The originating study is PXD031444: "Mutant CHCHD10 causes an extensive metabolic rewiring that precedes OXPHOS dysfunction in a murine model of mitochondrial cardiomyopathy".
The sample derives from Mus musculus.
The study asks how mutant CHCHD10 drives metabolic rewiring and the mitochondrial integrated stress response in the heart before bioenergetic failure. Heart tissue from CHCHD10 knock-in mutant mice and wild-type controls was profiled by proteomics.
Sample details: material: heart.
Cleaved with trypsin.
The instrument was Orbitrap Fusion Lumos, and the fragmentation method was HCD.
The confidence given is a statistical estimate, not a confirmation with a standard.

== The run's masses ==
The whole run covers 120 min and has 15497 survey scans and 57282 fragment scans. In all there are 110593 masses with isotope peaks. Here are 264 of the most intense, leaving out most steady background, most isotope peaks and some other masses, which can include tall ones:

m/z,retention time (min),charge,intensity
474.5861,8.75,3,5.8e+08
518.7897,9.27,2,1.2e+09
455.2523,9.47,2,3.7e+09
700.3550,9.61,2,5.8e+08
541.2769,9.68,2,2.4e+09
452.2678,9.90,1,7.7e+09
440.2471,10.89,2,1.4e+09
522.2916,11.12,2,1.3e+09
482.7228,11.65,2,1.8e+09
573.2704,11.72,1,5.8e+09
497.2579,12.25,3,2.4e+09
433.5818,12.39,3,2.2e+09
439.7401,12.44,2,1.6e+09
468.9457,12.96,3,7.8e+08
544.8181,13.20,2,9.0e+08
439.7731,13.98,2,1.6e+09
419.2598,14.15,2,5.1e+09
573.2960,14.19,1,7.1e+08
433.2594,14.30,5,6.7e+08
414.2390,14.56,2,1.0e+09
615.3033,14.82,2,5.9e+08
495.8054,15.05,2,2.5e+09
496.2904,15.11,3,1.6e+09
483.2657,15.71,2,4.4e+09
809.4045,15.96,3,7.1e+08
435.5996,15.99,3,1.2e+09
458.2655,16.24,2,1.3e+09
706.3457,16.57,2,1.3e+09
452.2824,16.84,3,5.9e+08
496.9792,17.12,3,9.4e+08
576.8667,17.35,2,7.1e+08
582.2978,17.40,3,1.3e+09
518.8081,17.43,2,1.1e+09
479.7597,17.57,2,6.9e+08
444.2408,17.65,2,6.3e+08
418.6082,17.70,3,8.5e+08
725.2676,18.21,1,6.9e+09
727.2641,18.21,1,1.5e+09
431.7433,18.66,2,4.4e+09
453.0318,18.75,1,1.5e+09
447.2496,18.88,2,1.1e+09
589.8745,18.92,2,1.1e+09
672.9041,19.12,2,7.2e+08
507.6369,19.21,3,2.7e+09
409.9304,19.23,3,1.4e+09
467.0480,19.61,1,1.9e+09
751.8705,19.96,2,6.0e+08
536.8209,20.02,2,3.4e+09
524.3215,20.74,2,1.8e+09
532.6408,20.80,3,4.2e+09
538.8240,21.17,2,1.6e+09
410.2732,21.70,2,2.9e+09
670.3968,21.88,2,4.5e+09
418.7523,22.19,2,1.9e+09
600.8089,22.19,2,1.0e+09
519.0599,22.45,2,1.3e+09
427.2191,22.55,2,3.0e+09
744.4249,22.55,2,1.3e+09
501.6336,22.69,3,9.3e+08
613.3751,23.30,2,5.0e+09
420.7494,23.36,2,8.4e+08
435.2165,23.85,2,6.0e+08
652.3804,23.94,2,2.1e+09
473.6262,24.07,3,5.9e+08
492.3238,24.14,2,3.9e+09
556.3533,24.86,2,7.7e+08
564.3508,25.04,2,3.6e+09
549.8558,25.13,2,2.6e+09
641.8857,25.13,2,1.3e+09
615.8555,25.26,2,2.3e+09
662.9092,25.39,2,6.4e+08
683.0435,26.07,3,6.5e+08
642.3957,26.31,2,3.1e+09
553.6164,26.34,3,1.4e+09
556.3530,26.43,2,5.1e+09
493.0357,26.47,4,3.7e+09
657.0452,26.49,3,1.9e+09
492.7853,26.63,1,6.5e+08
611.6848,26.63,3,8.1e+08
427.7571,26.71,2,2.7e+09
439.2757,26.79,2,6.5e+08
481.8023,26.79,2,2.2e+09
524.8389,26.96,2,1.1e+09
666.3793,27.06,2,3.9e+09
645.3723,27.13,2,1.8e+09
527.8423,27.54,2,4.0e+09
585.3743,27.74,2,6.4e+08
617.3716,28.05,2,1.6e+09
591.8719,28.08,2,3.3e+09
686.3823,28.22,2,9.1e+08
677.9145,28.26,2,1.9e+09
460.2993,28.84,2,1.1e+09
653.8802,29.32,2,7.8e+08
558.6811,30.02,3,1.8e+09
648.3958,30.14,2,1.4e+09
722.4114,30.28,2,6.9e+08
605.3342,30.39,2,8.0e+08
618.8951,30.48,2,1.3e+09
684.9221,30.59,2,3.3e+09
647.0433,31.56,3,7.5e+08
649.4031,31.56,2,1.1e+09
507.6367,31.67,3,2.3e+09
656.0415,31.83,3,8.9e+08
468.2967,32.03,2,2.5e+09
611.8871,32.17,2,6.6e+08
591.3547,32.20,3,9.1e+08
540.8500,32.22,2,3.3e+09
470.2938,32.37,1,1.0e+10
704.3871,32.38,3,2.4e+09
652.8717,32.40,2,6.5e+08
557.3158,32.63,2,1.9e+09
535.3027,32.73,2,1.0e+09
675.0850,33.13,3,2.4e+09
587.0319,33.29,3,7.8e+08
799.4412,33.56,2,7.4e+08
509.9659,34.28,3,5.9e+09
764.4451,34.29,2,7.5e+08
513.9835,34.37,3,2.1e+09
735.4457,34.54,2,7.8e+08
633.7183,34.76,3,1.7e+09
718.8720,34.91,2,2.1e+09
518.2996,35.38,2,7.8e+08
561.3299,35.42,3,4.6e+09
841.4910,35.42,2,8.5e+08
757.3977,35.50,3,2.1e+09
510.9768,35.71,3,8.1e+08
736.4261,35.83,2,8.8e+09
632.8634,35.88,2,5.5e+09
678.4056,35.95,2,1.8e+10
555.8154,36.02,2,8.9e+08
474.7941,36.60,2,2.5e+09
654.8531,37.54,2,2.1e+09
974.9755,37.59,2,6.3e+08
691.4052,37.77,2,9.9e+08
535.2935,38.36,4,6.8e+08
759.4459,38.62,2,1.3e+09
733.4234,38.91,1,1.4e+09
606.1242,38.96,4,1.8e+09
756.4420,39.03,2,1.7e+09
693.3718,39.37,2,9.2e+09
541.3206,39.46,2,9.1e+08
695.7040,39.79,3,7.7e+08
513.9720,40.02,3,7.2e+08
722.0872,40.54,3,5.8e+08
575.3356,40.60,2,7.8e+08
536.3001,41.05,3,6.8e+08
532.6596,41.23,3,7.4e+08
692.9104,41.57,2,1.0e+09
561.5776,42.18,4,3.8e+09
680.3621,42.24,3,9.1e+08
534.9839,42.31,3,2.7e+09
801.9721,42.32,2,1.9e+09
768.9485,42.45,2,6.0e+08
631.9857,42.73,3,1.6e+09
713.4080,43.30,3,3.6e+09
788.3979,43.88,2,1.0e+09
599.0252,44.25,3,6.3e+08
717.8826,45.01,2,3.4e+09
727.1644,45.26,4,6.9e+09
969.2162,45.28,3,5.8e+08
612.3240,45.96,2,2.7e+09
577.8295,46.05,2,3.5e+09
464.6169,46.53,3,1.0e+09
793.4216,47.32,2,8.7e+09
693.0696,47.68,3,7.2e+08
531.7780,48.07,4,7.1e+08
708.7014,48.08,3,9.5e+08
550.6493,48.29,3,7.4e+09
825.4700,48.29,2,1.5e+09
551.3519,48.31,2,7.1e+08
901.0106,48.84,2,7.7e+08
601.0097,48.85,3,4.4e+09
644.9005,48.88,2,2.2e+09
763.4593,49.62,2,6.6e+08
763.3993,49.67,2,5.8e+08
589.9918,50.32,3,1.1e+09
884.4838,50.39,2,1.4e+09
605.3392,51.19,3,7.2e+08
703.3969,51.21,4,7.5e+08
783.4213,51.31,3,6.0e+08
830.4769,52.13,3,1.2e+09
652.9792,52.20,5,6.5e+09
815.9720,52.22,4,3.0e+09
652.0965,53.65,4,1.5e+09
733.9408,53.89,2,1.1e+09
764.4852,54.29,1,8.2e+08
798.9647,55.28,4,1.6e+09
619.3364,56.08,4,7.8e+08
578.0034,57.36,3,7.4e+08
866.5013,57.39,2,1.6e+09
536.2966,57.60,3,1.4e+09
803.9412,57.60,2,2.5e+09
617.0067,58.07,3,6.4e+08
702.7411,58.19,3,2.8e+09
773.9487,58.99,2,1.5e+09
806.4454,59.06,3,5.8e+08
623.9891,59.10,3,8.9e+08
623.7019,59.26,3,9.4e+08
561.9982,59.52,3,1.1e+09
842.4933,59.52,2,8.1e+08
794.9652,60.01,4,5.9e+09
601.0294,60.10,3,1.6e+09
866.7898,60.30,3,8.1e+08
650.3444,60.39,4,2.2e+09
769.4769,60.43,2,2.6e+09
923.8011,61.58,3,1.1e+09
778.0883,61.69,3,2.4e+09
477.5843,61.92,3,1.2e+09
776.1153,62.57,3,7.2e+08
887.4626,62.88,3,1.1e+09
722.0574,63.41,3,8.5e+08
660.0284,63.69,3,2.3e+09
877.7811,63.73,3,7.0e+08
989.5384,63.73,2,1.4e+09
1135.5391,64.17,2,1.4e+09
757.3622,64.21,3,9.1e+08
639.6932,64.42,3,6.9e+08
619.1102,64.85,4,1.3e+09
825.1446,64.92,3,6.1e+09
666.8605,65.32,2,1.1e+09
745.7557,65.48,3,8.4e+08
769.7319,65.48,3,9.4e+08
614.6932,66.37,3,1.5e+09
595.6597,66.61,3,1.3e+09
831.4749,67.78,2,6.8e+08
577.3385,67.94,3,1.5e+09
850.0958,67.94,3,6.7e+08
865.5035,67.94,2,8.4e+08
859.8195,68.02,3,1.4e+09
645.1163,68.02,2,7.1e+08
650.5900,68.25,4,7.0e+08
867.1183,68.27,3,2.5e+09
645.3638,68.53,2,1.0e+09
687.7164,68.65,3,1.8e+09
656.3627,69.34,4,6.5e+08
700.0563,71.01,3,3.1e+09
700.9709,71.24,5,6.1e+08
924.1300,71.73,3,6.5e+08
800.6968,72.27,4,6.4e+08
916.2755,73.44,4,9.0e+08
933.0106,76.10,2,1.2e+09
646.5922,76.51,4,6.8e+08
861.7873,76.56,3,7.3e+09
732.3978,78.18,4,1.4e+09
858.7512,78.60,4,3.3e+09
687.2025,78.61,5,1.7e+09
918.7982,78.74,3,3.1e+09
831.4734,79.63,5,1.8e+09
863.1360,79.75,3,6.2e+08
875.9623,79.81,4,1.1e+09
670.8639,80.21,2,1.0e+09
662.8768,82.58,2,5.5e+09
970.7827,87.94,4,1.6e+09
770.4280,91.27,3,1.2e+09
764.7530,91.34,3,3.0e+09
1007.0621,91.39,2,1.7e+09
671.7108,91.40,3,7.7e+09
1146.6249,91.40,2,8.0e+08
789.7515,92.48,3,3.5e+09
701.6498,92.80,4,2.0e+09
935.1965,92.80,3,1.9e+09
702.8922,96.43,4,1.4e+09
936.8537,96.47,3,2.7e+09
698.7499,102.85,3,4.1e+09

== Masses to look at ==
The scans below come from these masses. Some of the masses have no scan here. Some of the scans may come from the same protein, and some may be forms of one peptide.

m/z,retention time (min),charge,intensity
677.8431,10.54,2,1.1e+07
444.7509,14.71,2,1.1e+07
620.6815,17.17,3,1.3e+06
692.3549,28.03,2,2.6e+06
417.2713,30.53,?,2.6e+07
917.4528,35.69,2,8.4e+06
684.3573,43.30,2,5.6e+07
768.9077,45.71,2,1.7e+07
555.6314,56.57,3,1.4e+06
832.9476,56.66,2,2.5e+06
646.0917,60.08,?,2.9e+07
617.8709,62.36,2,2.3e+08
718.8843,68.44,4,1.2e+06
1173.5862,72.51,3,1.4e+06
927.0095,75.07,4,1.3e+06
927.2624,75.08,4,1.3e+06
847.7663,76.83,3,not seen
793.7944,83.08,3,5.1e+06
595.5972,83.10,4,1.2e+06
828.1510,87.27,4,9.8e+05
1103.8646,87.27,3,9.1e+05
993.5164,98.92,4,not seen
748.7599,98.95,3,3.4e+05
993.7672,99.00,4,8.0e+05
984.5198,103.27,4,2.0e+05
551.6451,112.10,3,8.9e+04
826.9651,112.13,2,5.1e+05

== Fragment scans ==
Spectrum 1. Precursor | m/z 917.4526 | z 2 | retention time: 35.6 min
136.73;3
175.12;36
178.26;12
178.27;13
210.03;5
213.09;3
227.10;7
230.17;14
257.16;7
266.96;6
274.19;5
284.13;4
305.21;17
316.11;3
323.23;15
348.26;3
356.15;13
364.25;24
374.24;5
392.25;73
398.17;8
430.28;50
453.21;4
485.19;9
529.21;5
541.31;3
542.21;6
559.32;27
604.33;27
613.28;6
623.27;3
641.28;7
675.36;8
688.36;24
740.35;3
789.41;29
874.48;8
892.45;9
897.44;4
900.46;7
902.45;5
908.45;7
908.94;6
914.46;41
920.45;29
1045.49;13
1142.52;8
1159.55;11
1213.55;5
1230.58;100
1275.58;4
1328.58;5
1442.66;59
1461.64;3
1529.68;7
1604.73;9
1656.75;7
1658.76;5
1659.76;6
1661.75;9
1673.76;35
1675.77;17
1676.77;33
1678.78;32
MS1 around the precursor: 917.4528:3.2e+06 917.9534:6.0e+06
Call: [+304.2071]-SPDANMPEEEGVVR
Probability: 99%
From: CapZ-interacting protein (Rcsd1, Q3UZA1)
Fragment annotation: 175.12 is y1 | 213.09 is int(PD) | 227.10 is int(PE) | 257.16 is y2-NH3 | 274.19 is y2 | 284.13 is int(PDA) | 305.21 is intact tag | 316.11 is int(EEG) | 356.15 is int(PEE) | 364.25 is a1 | 392.25 is b1 | 398.17 is int(PDAN) | 430.28 is y4 | 485.19 is int(PEEE) | 529.21 is int(PDANM) | 541.31 is y5-H2O | 542.21 is int(PEEEG) | 559.32 is y5 | 604.33 is b3 | 641.28 is int(PEEEGV) | 675.36 is b4 | 688.36 is y6 | 789.41 is b5 | 892.45 is a6 | 897.44 is y8-NH3 | 908.45 is precursor-H2O++ | 908.94 is precursor-NH3++ | 914.46 is y8 | 920.45 is b6 | 1045.49 is y9 | 1142.52 is y10-NH3 | 1159.55 is y10 | 1213.55 is y11-NH3 | 1230.58 is y11 | 1275.58 is b9 | 1328.58 is y12-NH3 | 1442.66 is y13 | 1461.64 is b11

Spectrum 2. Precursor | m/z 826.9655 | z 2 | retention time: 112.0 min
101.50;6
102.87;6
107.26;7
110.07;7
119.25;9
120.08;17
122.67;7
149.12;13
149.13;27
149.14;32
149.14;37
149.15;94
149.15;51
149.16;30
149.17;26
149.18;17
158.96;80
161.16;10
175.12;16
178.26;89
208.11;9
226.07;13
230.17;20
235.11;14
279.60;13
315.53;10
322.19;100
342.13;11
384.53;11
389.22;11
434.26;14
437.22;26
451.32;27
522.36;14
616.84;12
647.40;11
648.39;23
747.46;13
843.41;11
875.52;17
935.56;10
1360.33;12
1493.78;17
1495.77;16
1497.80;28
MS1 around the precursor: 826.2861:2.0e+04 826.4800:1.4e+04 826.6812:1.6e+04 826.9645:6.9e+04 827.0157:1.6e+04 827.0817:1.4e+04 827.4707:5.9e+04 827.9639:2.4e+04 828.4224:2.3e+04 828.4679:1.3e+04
Call: [+304.2071]-ETIVQLIDDFR
Probability: 99%
From: SRSF protein kinase 3 (Srpk3, Q9Z0G2)
Fragment annotation: 120.08 is imm(F) | 175.12 is y1 | 322.19 is y2 | 434.26 is b1 | 437.22 is y3 | 648.39 is b3 | 747.46 is b4 | 875.52 is b5

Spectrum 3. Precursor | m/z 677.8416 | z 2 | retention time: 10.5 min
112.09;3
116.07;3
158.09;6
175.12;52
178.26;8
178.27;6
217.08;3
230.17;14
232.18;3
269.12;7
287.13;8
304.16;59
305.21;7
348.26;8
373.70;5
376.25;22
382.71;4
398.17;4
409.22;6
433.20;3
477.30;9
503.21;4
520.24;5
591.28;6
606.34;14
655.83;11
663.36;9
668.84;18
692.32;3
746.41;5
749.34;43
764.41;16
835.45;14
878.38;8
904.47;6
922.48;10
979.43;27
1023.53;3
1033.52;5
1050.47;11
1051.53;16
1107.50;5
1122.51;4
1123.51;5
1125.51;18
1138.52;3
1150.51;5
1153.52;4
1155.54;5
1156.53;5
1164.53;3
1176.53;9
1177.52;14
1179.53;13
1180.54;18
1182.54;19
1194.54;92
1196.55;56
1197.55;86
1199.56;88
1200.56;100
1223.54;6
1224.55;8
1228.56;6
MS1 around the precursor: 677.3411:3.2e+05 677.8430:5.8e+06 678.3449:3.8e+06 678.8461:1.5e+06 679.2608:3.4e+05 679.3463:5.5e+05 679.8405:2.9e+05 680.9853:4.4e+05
Call: [+304.2071]-ATEGTASEER
Probability: 99%
From: CapZ-interacting protein (Rcsd1, Q3UZA1)
Fragment annotation: 112.09 is imm(R-NH3) | 158.09 is y1-NH3 | 175.12 is y1 | 287.13 is y2-NH3 | 304.16 is y2 | 305.21 is intact tag | 348.26 is a1 | 376.25 is b1 | 433.20 is y3 | 477.30 is b2 | 503.21 is y4-NH3 | 520.24 is y4 | 591.28 is y5 | 606.34 is b3 | 663.36 is b4 | 668.84 is precursor-H2O++ | 692.32 is y6 | 746.41 is b5-H2O | 749.34 is y7 | 764.41 is b5 | 835.45 is b6 | 878.38 is y8 | 904.47 is b7-H2O | 922.48 is b7 | 979.43 is y9 | 1023.53 is a8 | 1033.52 is b8-H2O | 1051.53 is b8

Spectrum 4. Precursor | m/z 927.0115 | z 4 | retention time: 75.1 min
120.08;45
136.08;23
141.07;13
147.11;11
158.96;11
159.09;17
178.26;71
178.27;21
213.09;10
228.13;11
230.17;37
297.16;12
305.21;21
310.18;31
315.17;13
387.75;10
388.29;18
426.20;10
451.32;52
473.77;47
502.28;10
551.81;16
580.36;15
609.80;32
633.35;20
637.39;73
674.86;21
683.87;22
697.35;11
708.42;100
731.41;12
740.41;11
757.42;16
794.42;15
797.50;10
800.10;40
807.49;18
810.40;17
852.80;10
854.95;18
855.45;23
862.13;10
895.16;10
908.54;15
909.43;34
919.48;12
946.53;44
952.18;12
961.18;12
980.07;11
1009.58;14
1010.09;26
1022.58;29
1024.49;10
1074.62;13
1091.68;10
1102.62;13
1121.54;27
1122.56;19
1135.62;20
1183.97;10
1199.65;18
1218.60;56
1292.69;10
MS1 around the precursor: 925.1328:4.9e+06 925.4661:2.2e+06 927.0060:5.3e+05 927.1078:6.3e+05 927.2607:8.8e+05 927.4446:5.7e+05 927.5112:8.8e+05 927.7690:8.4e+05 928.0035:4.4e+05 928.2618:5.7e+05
Call: [+304.2071]-LRAEGDGVYTLNDEK[+304.2071]QWVNTVAGEK[+304.2071]
Probability: 99%
From: Haptoglobin (Hp, Q61646)
Fragment annotation: 136.08 is imm(Y) | 159.09 is imm(W) | 228.13 is int(LN) | 297.16 is int(VNT-H2O) | 305.21 is intact tag | 315.17 is int(VNT) | 387.75 is b4++ | 451.32 is y1 | 473.77 is b6++ | 502.28 is b7++ | 551.81 is b8++ | 580.36 is y2 | 633.35 is b9++ | 637.39 is y3 | 674.86 is b10-H2O++ | 683.87 is b10++ | 708.42 is y4 | 731.41 is b11-H2O++ | 740.41 is b11++ | 757.42 is b15+++ | 800.10 is b16+++ | 807.49 is y5 | 854.95 is b13++ | 855.45 is b13++ M+1 | 862.13 is b17+++ | 895.16 is b18+++ | 908.54 is y6 | 946.53 is b6 | 1022.58 is y7 | 1074.62 is a8 | 1102.62 is b8 | 1135.62 is b15++ | 1199.65 is b16++ | 1292.69 is b17++

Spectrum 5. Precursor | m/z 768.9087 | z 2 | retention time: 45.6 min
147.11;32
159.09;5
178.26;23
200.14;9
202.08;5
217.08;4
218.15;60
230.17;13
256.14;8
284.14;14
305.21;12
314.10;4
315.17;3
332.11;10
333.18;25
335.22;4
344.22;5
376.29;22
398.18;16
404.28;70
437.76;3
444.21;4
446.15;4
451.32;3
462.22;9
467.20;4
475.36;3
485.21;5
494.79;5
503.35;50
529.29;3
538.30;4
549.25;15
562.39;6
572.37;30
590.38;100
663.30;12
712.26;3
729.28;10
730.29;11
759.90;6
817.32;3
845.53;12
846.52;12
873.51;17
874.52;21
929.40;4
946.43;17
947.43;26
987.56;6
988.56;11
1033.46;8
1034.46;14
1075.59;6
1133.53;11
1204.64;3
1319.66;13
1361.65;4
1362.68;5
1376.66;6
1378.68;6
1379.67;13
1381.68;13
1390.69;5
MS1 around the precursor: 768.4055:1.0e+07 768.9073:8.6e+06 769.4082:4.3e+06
Call: no peptide assigned

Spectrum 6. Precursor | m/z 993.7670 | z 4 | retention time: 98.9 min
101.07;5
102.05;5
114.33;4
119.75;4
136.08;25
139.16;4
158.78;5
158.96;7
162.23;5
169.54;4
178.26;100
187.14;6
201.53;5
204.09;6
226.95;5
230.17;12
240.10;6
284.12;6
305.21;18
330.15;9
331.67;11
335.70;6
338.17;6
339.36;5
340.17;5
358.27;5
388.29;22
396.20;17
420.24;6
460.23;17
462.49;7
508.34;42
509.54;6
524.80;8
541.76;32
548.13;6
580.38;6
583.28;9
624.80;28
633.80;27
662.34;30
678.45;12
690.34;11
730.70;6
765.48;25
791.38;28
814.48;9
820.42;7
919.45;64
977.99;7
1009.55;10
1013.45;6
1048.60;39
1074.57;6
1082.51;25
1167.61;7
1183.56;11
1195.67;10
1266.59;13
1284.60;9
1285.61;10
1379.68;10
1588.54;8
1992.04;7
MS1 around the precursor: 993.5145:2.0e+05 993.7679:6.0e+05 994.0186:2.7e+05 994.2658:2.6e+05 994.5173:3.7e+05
Call: [+304.2071]-DNQEQYTTIQIANMMEEK[+304.2071]FPADSGLGK[+304.2071] selected as M+1
Probability: 90%
Lower-ranked matches: [+304.2071]-DNQEQYTTIQIAN[+0.9840]MMEEK[+304.2071]FPADSGLGK[+304.2071] - 10%
The 1 Da shift has two readings: isotope or deamidation.
From: Interferon-activable protein 211 (Ifi211, P0DOV1) (or a close relative)
Fragment annotation (top candidate): 101.07 is imm(Q) | 102.05 is imm(E) | 136.08 is imm(Y) | 284.12 is int(PAD) | 305.21 is intact tag | 420.24 is b1 | 508.34 is y2 | 524.80 is y8++ | 580.38 is int(K[+304.2071]F) | 662.34 is b3 | 678.45 is y4 | 765.48 is y5 | 791.38 is b4 | 814.48 is y10++ | 919.45 is b5 | 1048.60 is y8 | 1074.57 is y14++ | 1082.51 is b6 | 1183.56 is b7 | 1195.67 is y9 | 1266.59 is b8-H2O | 1284.60 is b8 | 1285.61 is b8 M+1 | 1379.68 is b9-H2O

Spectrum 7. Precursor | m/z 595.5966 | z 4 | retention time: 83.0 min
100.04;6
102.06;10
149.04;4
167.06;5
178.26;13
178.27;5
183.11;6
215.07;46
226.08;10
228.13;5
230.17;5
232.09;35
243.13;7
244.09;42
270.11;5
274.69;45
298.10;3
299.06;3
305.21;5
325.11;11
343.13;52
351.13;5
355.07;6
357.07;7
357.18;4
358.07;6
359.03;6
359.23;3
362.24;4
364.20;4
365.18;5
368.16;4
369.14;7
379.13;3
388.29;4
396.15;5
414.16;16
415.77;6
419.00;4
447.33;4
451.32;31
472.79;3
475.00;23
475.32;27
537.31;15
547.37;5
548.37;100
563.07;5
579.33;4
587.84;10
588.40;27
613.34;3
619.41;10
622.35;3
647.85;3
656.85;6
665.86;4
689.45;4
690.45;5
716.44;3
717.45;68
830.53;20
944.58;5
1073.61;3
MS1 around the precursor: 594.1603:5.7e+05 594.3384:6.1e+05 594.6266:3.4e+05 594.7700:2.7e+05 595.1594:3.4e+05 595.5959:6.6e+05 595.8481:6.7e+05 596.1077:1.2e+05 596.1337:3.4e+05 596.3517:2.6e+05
Call: [+304.2071]-GILEINETSSVLEAAPK[+304.2071]
Probability: 99%
From: Interferon-activable protein 211 (Ifi211, P0DOV1) (or a close relative)
Fragment annotation: 102.06 is imm(E) | 226.08 is int(NE-H2O) | 228.13 is int(IN) | 243.13 is int(LE) | 244.09 is int(NE) | 274.69 is y2++ | 305.21 is intact tag | 357.18 is int(EIN) | 362.24 is b1 | 447.33 is a2 | 451.32 is y1 | 475.32 is b2 | 548.37 is y2 | 588.40 is b3 | 619.41 is y3 | 689.45 is a4 | 690.45 is y4 | 717.45 is b4 | 830.53 is b5 | 944.58 is b6 | 1073.61 is b7

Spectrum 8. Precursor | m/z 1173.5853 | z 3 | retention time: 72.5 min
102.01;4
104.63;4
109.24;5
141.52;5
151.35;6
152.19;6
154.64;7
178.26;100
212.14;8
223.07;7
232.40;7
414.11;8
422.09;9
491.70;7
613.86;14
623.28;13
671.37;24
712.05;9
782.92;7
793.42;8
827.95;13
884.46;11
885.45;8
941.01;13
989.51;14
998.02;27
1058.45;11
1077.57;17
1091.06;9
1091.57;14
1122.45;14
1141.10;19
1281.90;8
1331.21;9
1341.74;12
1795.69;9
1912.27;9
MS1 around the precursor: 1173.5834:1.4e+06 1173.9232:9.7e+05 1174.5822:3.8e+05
Call: unassigned

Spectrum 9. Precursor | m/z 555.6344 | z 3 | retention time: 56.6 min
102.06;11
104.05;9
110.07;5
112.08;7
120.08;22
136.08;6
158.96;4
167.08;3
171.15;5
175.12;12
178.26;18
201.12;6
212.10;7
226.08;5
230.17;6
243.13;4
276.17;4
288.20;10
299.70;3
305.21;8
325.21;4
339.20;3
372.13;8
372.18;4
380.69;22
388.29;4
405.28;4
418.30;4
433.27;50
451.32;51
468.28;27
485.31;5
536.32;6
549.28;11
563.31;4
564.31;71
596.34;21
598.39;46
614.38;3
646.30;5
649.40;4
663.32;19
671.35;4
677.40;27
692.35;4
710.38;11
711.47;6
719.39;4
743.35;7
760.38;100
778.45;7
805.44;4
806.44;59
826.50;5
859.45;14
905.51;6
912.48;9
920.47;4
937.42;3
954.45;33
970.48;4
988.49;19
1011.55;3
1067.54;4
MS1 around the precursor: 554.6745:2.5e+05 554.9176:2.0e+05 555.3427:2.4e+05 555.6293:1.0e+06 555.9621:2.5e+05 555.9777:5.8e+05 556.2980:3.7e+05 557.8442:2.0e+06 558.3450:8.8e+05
Call: [+304.2071]-QMIEVPNC[+57.0215]ITR
Probability: 99%
From: Interferon-activable protein 211 (Ifi211, P0DOV1) (or a close relative)
Fragment annotation: 102.06 is imm(E) | 104.05 is imm(M) | 175.12 is y1 | 212.10 is int(PN) | 243.13 is int(IE) | 276.17 is y2 | 305.21 is intact tag | 372.13 is int(PNC[+57.0215]) | 372.18 is y6-NH3++ | 380.69 is y6++ | 405.28 is a1 | 433.27 is b1 | 536.32 is a2 | 549.28 is y4 | 564.31 is b2 | 646.30 is y5-NH3 | 649.40 is a3 | 663.32 is y5 | 677.40 is b3 | 743.35 is y6-NH3 | 760.38 is y6 | 778.45 is a4 | 806.44 is b4 | 859.45 is y7 | 905.51 is b5 | 970.48 is y8-H2O | 988.49 is y8

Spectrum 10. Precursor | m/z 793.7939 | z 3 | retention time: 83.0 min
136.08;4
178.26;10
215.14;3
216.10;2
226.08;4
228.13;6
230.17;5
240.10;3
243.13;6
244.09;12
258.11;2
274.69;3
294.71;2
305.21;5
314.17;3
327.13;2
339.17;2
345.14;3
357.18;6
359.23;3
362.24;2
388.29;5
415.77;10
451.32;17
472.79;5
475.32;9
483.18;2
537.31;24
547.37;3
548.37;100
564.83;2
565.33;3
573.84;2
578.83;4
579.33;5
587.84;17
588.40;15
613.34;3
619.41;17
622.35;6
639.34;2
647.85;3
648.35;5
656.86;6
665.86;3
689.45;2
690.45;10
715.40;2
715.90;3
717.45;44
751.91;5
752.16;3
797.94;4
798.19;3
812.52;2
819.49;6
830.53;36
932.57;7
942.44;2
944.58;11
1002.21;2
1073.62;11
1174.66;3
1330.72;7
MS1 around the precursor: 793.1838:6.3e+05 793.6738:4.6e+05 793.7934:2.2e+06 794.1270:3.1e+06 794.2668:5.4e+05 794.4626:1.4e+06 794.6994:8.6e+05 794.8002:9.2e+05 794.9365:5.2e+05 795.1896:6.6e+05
The same neutral mass as scan 7, in a different charge state and at about the same time. Recurring here: that scan's b5, b6, b7, y1, y2, y2++, y3 and y4.
Call: [+304.2071]-GILEINETSSVLEAAPK[+304.2071]
Probability: 99%
From: Interferon-activable protein 211 (Ifi211, P0DOV1) (or a close relative)
Fragment annotation: 215.14 is int(LE-CO) | 216.10 is int(NE-CO) | 226.08 is int(NE-H2O) | 228.13 is int(IN) | 243.13 is int(LE) | 244.09 is int(NE) | 274.69 is y2++ | 305.21 is intact tag | 314.17 is int(LEA) | 327.13 is int(NET-H2O) | 339.17 is int(EIN-H2O) | 345.14 is int(NET) | 357.18 is int(EIN) | 362.24 is b1 | 451.32 is y1 | 475.32 is b2 | 548.37 is y2 | 588.40 is b3 | 619.41 is y3 | 689.45 is a4 | 690.45 is y4 | 717.45 is b4 | 812.52 is b5-H2O | 819.49 is y5 | 830.53 is b5 | 932.57 is y6 | 944.58 is b6 | 1073.62 is b7 | 1174.66 is b8 | 1330.72 is b10-H2O

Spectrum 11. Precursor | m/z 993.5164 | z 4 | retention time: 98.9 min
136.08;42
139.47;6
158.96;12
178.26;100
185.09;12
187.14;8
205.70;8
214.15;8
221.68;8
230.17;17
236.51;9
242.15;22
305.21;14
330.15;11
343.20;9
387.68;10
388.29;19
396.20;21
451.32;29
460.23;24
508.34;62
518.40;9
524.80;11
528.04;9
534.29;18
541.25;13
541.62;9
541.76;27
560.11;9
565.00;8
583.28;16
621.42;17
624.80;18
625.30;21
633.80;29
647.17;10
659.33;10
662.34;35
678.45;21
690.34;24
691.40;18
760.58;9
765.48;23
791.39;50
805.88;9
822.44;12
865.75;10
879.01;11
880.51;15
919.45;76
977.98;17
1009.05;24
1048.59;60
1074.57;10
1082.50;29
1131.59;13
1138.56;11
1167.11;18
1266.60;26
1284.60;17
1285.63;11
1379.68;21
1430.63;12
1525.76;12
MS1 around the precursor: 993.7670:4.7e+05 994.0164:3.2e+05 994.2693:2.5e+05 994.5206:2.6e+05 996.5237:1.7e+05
Call: [+304.2071]-DNQEQYTTIQIANMMEEK[+304.2071]FPADSGLGK[+304.2071]
Probability: 99%
From: Interferon-activable protein 211 (Ifi211, P0DOV1) (or a close relative)
Fragment annotation: 136.08 is imm(Y) | 214.15 is int(IQ-CO) | 242.15 is int(IQ) | 305.21 is intact tag | 343.20 is int(TIQ) | 451.32 is y1 | 508.34 is y2 | 524.80 is y8++ | 534.29 is b2 | 621.42 is y3 | 662.34 is b3 | 678.45 is y4 | 691.40 is int(EEK[+304.2071]) | 765.48 is y5 | 791.39 is b4 | 822.44 is int(MEEK[+304.2071]) | 879.01 is y11++ | 880.51 is y6 | 919.45 is b5 | 1009.05 is y13++ | 1048.59 is y8 | 1074.57 is y14++ | 1082.50 is b6 | 1131.59 is y15++ | 1167.11 is y16++ | 1266.60 is b8-H2O | 1284.60 is b8 | 1379.68 is b9-H2O | 1525.76 is b10

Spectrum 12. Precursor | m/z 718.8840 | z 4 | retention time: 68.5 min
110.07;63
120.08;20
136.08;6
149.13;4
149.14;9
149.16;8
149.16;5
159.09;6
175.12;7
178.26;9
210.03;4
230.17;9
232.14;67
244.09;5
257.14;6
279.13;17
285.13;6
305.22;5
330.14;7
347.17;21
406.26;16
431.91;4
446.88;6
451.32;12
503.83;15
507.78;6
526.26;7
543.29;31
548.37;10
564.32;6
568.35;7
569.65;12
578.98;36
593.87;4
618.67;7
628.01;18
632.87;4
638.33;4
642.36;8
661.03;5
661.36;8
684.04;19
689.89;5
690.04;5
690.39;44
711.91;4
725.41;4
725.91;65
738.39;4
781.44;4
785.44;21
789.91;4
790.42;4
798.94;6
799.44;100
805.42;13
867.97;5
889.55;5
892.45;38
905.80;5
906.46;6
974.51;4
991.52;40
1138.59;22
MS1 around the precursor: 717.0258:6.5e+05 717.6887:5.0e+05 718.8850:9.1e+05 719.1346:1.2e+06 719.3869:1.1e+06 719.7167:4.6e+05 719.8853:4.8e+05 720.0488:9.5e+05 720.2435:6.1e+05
Call: [+304.2071]-TPAK[+304.2071]EEDAFHFVSYVPVN[+0.9840]GR
Probability: 99%
From: Ubiquitin carboxyl-terminal hydrolase isozyme L5 (Uchl5, Q9WUP7)
Fragment annotation: 110.07 is imm(H) | 120.08 is imm(F) | 136.08 is imm(Y) | 175.12 is y1 | 232.14 is y2 | 257.14 is int(FH-CO) | 285.13 is int(FH) | 305.22 is intact tag | 330.14 is y3-NH3 | 347.17 is y3 | 406.26 is b1 | 503.83 is b4++ | 526.26 is y5-NH3 | 543.29 is y5 | 568.35 is b5++ | 578.98 is b10+++ | 628.01 is b11+++ | 632.87 is b6++ | 638.33 is y11++ | 642.36 is y6 | 661.03 is b12+++ | 661.36 is b12+++ M+1 | 690.04 is b13+++ | 690.39 is b7++ | 725.91 is b8++ | 799.44 is b9++ | 805.42 is y7 | 867.97 is b10++ | 892.45 is y8 | 974.51 is int(PAK[+304.2071]EED) | 991.52 is y9 | 1138.59 is y10

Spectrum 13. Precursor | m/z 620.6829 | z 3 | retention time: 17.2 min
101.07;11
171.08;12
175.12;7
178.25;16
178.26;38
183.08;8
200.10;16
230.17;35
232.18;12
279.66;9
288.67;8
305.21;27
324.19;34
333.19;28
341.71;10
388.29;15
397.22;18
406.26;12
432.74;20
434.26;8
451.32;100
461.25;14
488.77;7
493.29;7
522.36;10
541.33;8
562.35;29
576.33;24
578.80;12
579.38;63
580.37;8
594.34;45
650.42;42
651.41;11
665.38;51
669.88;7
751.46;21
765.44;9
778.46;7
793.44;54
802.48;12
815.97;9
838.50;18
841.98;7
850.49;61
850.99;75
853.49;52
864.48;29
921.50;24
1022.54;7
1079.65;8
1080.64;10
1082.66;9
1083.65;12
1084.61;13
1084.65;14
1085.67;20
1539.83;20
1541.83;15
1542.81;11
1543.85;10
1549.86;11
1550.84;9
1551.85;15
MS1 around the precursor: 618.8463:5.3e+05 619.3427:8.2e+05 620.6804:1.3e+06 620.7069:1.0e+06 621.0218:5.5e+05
Call: [+304.2071]-TSTAQAGTSTAQK[+304.2071]
Probability: 99%
From: Interferon-activable protein 211 (Ifi211, P0DOV1) (or a close relative)
Fragment annotation: 101.07 is imm(Q) | 305.21 is intact tag | 406.26 is b1 | 451.32 is y1 | 493.29 is b2 | 562.35 is y2-NH3 | 576.33 is b3-H2O | 579.38 is y2 | 594.34 is b3 | 650.42 is y3 | 665.38 is b4 | 751.46 is y4 | 765.44 is a5 | 793.44 is b5 | 838.50 is y5 | 864.48 is b6 | 921.50 is b7 | 1022.54 is b8

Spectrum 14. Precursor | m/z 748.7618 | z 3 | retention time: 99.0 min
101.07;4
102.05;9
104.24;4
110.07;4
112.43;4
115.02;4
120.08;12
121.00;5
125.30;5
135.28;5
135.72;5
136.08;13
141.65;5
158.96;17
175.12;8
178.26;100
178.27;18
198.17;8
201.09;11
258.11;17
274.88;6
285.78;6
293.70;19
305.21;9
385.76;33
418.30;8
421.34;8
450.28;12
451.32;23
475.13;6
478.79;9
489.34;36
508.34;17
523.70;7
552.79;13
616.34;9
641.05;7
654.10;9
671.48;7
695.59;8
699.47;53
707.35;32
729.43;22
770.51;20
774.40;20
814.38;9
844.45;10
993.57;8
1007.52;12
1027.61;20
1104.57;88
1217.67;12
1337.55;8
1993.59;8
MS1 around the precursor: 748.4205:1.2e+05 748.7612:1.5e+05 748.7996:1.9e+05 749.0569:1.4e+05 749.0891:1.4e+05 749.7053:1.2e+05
Call: [+304.2071]-IAPLAEGALPYN[+0.9840]LAELQR
Probability: 99%
From: Electrogenic aspartate/glutamate antiporter SLC25A12, mitochondrial (Slc25a12, Q8BH59)
Fragment annotation: 101.07 is imm(Q) | 102.05 is imm(E) | 136.08 is imm(Y) | 175.12 is y1 | 258.11 is int(AEG) | 305.21 is intact tag | 418.30 is b1 | 489.34 is b2 | 552.79 is y9++ | 616.34 is y5 | 671.48 is a4 | 699.47 is b4 | 729.43 is y6 | 770.51 is b5 | 844.45 is y7 | 1007.52 is y8 | 1027.61 is b8 | 1104.57 is y9

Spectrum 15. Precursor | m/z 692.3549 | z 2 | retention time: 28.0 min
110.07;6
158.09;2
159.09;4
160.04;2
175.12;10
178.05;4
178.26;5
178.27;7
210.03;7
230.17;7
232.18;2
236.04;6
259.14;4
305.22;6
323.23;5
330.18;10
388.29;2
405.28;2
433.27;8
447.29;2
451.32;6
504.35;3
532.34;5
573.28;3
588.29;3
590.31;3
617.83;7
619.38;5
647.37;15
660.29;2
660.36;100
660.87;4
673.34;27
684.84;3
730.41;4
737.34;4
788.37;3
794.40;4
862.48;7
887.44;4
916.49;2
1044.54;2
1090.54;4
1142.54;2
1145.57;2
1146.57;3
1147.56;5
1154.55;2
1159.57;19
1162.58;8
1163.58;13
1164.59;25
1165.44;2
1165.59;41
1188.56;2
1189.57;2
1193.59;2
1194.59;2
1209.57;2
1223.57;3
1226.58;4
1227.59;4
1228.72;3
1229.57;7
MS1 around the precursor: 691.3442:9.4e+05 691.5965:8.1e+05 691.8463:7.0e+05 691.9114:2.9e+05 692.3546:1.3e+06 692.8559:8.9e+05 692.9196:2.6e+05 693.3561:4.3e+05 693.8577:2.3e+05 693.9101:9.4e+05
Call: [+304.2071]-QVDM[+15.9949]WQTR
Probability: 99%
From: Transmembrane protein 65 (Tmem65, Q4VAE3)
Fragment annotation: 158.09 is y1-NH3 | 159.09 is imm(W) | 175.12 is y1 | 259.14 is y2-NH3 | 305.22 is intact tag | 405.28 is a1 | 433.27 is b1 | 504.35 is a2 | 532.34 is b2 | 573.28 is y4-NH3 | 590.31 is y4 | 619.38 is a3 | 647.37 is b3 | 660.36 is precursor-CH4SO++ | 673.34 is y5-CH4SO | 730.41 is b4-CH4SO | 737.34 is y5 | 788.37 is y6-CH4SO | 794.40 is b4 | 887.44 is y7-CH4SO | 916.49 is b5-CH4SO | 1044.54 is b6-CH4SO | 1090.54 is b6-H2O

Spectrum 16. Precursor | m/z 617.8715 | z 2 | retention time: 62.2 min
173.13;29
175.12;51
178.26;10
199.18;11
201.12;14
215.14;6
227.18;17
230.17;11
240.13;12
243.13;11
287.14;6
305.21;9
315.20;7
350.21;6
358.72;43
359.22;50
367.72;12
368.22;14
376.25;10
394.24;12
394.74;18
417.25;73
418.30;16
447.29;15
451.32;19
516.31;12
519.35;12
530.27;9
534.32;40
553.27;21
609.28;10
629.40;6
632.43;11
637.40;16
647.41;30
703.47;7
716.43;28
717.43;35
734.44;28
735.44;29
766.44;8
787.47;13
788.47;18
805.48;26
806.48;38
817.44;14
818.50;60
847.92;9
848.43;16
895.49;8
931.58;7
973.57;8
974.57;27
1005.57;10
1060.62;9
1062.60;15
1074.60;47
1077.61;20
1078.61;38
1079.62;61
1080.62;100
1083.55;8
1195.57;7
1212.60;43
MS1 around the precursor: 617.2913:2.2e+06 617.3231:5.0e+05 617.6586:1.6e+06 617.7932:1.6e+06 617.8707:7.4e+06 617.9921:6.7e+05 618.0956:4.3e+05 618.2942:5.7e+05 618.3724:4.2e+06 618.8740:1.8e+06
Call: [+304.2071]-LTLADIER
Probability: 99%
From: Electrogenic aspartate/glutamate antiporter SLC25A12, mitochondrial (Slc25a12, Q8BH59)
Fragment annotation: 175.12 is y1 | 287.14 is y2-NH3 | 305.21 is intact tag | 417.25 is y3 | 418.30 is b1 | 519.35 is b2 | 632.43 is b3 | 703.47 is b4 | 817.44 is y7 | 818.50 is b5 | 931.58 is b6 | 1060.62 is b7

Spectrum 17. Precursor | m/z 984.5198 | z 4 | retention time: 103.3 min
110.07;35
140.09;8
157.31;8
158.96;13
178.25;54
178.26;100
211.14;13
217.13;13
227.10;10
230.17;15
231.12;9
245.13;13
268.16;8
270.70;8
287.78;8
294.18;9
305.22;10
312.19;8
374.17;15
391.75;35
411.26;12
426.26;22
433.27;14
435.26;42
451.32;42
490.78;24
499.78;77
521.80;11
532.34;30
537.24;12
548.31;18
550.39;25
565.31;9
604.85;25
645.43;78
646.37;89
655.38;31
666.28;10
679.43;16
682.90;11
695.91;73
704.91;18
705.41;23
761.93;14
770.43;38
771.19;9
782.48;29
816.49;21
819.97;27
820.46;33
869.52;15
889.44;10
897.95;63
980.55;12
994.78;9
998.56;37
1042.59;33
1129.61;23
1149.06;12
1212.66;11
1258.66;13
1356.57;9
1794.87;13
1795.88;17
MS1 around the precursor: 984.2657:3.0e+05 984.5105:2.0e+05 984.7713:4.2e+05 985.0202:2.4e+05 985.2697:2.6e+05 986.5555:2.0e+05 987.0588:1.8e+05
Call: [+304.2071]-GAVLHSEPLTVMVLTATDPFEYESPEHEVK[+304.2071] selected as M+1
Probability: 99%
From: Interferon-activable protein 211 (Ifi211, P0DOV1) (or a close relative)
Fragment annotation: 110.07 is imm(H) | 211.14 is int(PL) | 217.13 is int(PF-CO) | 227.10 is int(EP) | 231.12 is int(VM) | 245.13 is int(PF) | 294.18 is int(PLT-H2O) | 305.22 is intact tag | 312.19 is int(PLT) | 374.17 is int(PFE) | 391.75 is b5++ | 411.26 is int(PLTV) | 426.26 is b6-H2O++ | 433.27 is b2 | 435.26 is b6++ | 451.32 is y1 | 490.78 is b7-H2O++ | 499.78 is b7++ | 521.80 is y6++ | 532.34 is b3 | 537.24 is int(PFEY) | 548.31 is b8++ | 550.39 is y2 | 565.31 is y7++ | 604.85 is b9++ | 645.43 is b4 | 646.37 is b10-H2O++ | 655.38 is b10++ | 666.28 is int(PFEYE) | 679.43 is y3 | 695.91 is b11-H2O++ | 704.91 is b11++ | 705.41 is b11++ M+1 | 770.43 is b12++ | 782.48 is b5 | 816.49 is y4 | 819.97 is b13++ | 820.46 is b13++ M+1 | 869.52 is b6 | 889.44 is y12-NH3++ | 897.95 is y12++ | 980.55 is b7-H2O | 998.56 is b7 | 1042.59 is y6 | 1129.61 is y7 | 1258.66 is y8 | 1794.87 is y12 | 1795.88 is y12 M+1

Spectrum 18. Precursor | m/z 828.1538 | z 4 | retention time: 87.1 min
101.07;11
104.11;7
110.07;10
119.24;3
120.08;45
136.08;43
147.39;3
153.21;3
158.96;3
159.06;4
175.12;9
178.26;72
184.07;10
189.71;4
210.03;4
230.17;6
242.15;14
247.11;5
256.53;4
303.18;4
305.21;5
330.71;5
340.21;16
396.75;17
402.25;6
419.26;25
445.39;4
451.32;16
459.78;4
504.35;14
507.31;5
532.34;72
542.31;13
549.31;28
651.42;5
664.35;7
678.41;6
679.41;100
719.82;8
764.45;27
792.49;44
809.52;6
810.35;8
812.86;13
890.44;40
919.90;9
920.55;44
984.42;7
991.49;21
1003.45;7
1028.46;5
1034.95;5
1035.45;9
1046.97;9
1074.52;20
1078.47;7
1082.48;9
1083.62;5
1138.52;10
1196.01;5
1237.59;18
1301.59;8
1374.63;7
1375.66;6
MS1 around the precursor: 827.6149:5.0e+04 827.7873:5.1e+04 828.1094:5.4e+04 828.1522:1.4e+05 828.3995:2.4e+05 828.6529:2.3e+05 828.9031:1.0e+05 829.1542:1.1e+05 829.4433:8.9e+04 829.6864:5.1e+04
Call: [+304.2071]-NIFLQYASTEVDGEHYM[+15.9949]TPEDFVQR
Probability: 90%
From: Electrogenic aspartate/glutamate antiporter SLC25A12, mitochondrial (Slc25a12, Q8BH59)
Fragment annotation: 101.07 is imm(Q) | 110.07 is imm(H) | 120.08 is imm(F) | 136.08 is imm(Y) | 175.12 is y1 | 242.15 is int(LQ) | 303.18 is y2 | 305.21 is intact tag | 402.25 is y3 | 419.26 is b1 | 504.35 is a2 | 532.34 is b2 | 549.31 is y4 | 651.42 is a3 | 664.35 is y5 | 679.41 is b3 | 719.82 is y11++ | 792.49 is b4 | 812.86 is y13++ | 890.44 is y7 | 919.90 is y15++ | 920.55 is b5 | 984.42 is y16++ | 991.49 is y8 | 1034.95 is y17++ | 1035.45 is y17++ M+1 | 1074.52 is y9-CH4SO | 1078.47 is y18++ | 1083.62 is b6 | 1138.52 is y9 | 1237.59 is y10-CH4SO | 1301.59 is y10

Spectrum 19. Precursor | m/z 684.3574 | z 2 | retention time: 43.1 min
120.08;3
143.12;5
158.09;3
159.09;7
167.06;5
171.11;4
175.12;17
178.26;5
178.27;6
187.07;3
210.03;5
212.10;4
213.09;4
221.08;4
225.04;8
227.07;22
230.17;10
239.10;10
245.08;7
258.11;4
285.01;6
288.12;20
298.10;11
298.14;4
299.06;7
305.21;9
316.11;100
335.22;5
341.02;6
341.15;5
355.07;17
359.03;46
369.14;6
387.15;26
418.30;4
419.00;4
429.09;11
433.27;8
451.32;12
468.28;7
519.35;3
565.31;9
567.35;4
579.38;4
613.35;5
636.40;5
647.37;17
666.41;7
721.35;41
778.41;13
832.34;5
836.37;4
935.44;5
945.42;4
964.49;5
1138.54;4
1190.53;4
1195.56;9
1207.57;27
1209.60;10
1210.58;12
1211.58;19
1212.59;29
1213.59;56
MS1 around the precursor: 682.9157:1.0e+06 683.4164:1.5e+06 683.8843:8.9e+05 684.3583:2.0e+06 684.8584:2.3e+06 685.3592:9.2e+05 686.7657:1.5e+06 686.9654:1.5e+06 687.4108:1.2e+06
Compared with scan 15, this peptide measures about 16.00 Da lighter. Recurring here: scan 15's b1, b3 and y1. Shifted by that mass: that scan's b4 to 778.41, y5 to 721.35.
Call: [+304.2071]-QVDMWQTR
Probability: 99%
From: Transmembrane protein 65 (Tmem65, Q4VAE3)
Fragment annotation: 158.09 is y1-NH3 | 159.09 is imm(W) | 175.12 is y1 | 305.21 is intact tag | 433.27 is b1 | 647.37 is b3 | 721.35 is y5 | 778.41 is b4 | 836.37 is y6 | 935.44 is y7 | 964.49 is b5

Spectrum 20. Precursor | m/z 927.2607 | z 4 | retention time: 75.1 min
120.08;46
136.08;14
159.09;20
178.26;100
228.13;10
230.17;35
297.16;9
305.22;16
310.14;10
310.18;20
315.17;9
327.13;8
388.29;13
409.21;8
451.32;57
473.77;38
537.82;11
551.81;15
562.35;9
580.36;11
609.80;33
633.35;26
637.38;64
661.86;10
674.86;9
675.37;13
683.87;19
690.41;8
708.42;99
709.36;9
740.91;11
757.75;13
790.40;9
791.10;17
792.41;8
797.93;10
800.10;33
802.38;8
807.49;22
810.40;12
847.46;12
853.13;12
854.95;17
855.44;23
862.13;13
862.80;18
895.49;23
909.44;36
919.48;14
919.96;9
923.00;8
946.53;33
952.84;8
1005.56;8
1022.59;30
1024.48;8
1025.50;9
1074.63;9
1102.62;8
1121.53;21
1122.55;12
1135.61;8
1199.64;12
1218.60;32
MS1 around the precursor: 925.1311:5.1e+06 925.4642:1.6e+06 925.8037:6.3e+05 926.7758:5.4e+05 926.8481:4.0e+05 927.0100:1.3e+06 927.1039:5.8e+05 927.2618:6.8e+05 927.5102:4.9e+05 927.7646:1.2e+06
Call: [+304.2071]-LRAEGDGVYTLNDEK[+304.2071]QWVNTVAGEK[+304.2071] selected as M+1
Probability: 98%
From: Haptoglobin (Hp, Q61646)
Fragment annotation: 136.08 is imm(Y) | 159.09 is imm(W) | 228.13 is int(LN) | 297.16 is int(VNT-H2O) | 305.22 is intact tag | 315.17 is int(VNT) | 451.32 is y1 | 473.77 is b6++ | 551.81 is b8++ | 562.35 is y2-H2O | 580.36 is y2 | 633.35 is b9++ | 637.38 is y3 | 674.86 is b10-H2O++ | 675.37 is b10-H2O++ M+1 | 683.87 is b10++ | 690.41 is y4-H2O | 708.42 is y4 | 800.10 is b16+++ | 807.49 is y5 | 854.95 is b13++ | 855.44 is b13++ M+1 | 862.13 is b17+++ | 919.48 is b14++ | 946.53 is b6 | 1005.56 is y7-NH3 | 1022.59 is y7 | 1074.63 is a8 | 1102.62 is b8 | 1135.61 is b15++ | 1199.64 is b16++

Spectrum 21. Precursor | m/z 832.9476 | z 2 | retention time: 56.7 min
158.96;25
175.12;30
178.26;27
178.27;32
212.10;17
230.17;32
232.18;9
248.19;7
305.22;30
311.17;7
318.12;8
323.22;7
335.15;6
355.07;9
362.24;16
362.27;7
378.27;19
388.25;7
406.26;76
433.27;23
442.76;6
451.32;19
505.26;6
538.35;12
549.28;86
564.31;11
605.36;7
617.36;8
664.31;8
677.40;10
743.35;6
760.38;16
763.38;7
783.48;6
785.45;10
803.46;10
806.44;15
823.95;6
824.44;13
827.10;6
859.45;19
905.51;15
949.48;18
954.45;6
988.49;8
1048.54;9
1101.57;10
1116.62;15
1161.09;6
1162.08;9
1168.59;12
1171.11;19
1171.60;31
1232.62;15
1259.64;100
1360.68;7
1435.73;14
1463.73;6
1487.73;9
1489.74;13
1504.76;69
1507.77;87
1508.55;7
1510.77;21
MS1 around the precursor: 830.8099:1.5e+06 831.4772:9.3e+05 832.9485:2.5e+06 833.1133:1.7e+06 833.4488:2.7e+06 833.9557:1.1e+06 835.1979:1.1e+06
Same neutral mass as scan 9, in a different charge state and at about the same time. Shared peaks include scan 9's b3, b4, b5, y1, y4, y6, y7 and y8.
Call: [+304.2071]-QMIEVPNC[+57.0215]ITR
Probability: 99%
From: Interferon-activable protein 211 (Ifi211, P0DOV1) (or a close relative)
Fragment annotation: 175.12 is y1 | 305.22 is intact tag | 311.17 is int(VPN) | 433.27 is b1 | 549.28 is y4 | 564.31 is b2 | 677.40 is b3 | 743.35 is y6-NH3 | 760.38 is y6 | 806.44 is b4 | 823.95 is precursor-H2O++ | 824.44 is precursor-NH3++ | 859.45 is y7 | 905.51 is b5 | 988.49 is y8 | 1101.57 is y9 | 1232.62 is y10

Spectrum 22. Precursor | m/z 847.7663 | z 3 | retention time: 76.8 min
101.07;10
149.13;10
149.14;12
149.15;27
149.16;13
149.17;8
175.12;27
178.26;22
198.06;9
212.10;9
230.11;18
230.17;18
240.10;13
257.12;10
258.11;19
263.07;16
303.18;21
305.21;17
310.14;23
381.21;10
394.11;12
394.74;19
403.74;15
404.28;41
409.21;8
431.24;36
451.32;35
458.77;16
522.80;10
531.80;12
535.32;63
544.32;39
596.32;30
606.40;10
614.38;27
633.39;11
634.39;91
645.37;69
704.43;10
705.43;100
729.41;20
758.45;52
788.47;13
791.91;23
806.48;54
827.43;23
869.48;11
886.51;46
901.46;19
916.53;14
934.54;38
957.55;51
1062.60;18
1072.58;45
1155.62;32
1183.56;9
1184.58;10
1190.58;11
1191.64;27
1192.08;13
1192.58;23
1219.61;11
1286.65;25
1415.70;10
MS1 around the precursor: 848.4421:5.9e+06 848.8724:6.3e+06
Call: [+304.2071]-VMVATQQEMM[+15.9949]DAQLTLQQR
Probability: 85%
Lower-ranked matches: [+304.2071]-VMVATQQEM[+15.9949]MDAQLTLQQR - 15%
Positional isomers that this scan does not fully resolve.
From: NADH dehydrogenase [ubiquinone] 1 beta subcomplex subunit 7 (Ndufb7, Q9CR61)
Fragment annotation (top candidate): 101.07 is imm(Q) | 175.12 is y1 | 212.10 is int(TQ-H2O) | 230.11 is int(TQ) | 240.10 is int(QE-H2O) | 257.12 is int(QQ) | 258.11 is int(QE) | 263.07 is int(M[+15.9949]D) | 303.18 is y2 | 305.21 is intact tag | 394.11 is int(MM[+15.9949]D) | 404.28 is b1 | 431.24 is y3 | 535.32 is b2 | 544.32 is y4 | 606.40 is a3 | 634.39 is b3 | 645.37 is y5 | 705.43 is b4 | 758.45 is y6 | 788.47 is b5-H2O | 806.48 is b5 | 869.48 is y7-NH3 | 886.51 is y7 | 916.53 is b6-H2O | 934.54 is b6 | 957.55 is y8 | 1062.60 is b7 | 1072.58 is y9 | 1155.62 is y10-CH4SO | 1191.64 is b8 | 1219.61 is y10 | 1286.65 is y11-CH4SO | 1415.70 is y12-CH4SO

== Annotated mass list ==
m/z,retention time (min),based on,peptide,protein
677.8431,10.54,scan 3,[+304.2071]-ATEGTASEER,Rcsd1
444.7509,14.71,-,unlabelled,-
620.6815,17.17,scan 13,[+304.2071]-TSTAQAGTSTAQK[+304.2071],Ifi211 (or a close relative)
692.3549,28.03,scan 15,[+304.2071]-QVDM[+15.9949]WQTR,Tmem65
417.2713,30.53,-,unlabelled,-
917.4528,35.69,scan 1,[+304.2071]-SPDANMPEEEGVVR,Rcsd1
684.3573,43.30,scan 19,[+304.2071]-QVDMWQTR,Tmem65
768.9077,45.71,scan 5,unlabelled,-
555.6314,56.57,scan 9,[+304.2071]-QMIEVPNC[+57.0215]ITR,Ifi211 (or a close relative)
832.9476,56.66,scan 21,[+304.2071]-QMIEVPNC[+57.0215]ITR,Ifi211 (or a close relative)
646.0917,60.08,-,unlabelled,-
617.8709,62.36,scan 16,[+304.2071]-LTLADIER,Slc25a12
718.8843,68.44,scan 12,[+304.2071]-TPAK[+304.2071]EEDAFHFVSYVPVN[+0.9840]GR,Uchl5
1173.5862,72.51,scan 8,unlabelled,-
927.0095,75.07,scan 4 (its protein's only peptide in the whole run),[+304.2071]-LRAEGDGVYTLNDEK[+304.2071]QWVNTVAGEK[+304.2071],Hp (rests on one peptide)
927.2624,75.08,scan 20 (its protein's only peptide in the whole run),[+304.2071]-LRAEGDGVYTLNDEK[+304.2071]QWVNTVAGEK[+304.2071] selected as M+1,Hp (rests on one peptide)
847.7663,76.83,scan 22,[+304.2071]-VMVATQQEMM[+15.9949]DAQLTLQQR (site uncertain),Ndufb7
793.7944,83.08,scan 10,[+304.2071]-GILEINETSSVLEAAPK[+304.2071],Ifi211 (or a close relative)
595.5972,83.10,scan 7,[+304.2071]-GILEINETSSVLEAAPK[+304.2071],Ifi211 (or a close relative)
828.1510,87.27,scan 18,[+304.2071]-NIFLQYASTEVDGEHYM[+15.9949]TPEDFVQR,Slc25a12
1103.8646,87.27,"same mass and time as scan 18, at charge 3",[+304.2071]-NIFLQYASTEVDGEHYM[+15.9949]TPEDFVQR,Slc25a12
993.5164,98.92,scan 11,[+304.2071]-DNQEQYTTIQIANMMEEK[+304.2071]FPADSGLGK[+304.2071],Ifi211 (or a close relative)
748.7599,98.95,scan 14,[+304.2071]-IAPLAEGALPYN[+0.9840]LAELQR,Slc25a12
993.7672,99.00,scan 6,[+304.2071]-DNQEQYTTIQIANMMEEK[+304.2071]FPADSGLGK[+304.2071] selected as M+1,Ifi211 (or a close relative)
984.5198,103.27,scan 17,[+304.2071]-GAVLHSEPLTVMVLTATDPFEYESPEHEVK[+304.2071] selected as M+1,Ifi211 (or a close relative)
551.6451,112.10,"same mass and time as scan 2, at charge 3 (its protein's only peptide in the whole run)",[+304.2071]-ETIVQLIDDFR,Srpk3 (rests on one peptide)
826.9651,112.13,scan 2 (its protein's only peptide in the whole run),[+304.2071]-ETIVQLIDDFR,Srpk3 (rests on one peptide)

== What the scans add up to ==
- Scans 1 and 3: 2 peptides of CapZ-interacting protein (Rcsd1, Q3UZA1). These scans cover residues 313-322 and 333-346 of its 412 residues.
- Scans 6, 7, 9, 10, 11, 13, 17 and 21: 5 peptides of Interferon-activable protein 211 (Ifi211, P0DOV1). These scans cover residues 38-64, 143-155, 221-250 and 293-320 of its 425 residues. Each could also come from a close relative.
- Scans 14, 16 and 18: 3 peptides of Electrogenic aspartate/glutamate antiporter SLC25A12, mitochondrial (Slc25a12, Q8BH59). These scans cover residues 18-42 and 284-309 of its 677 residues.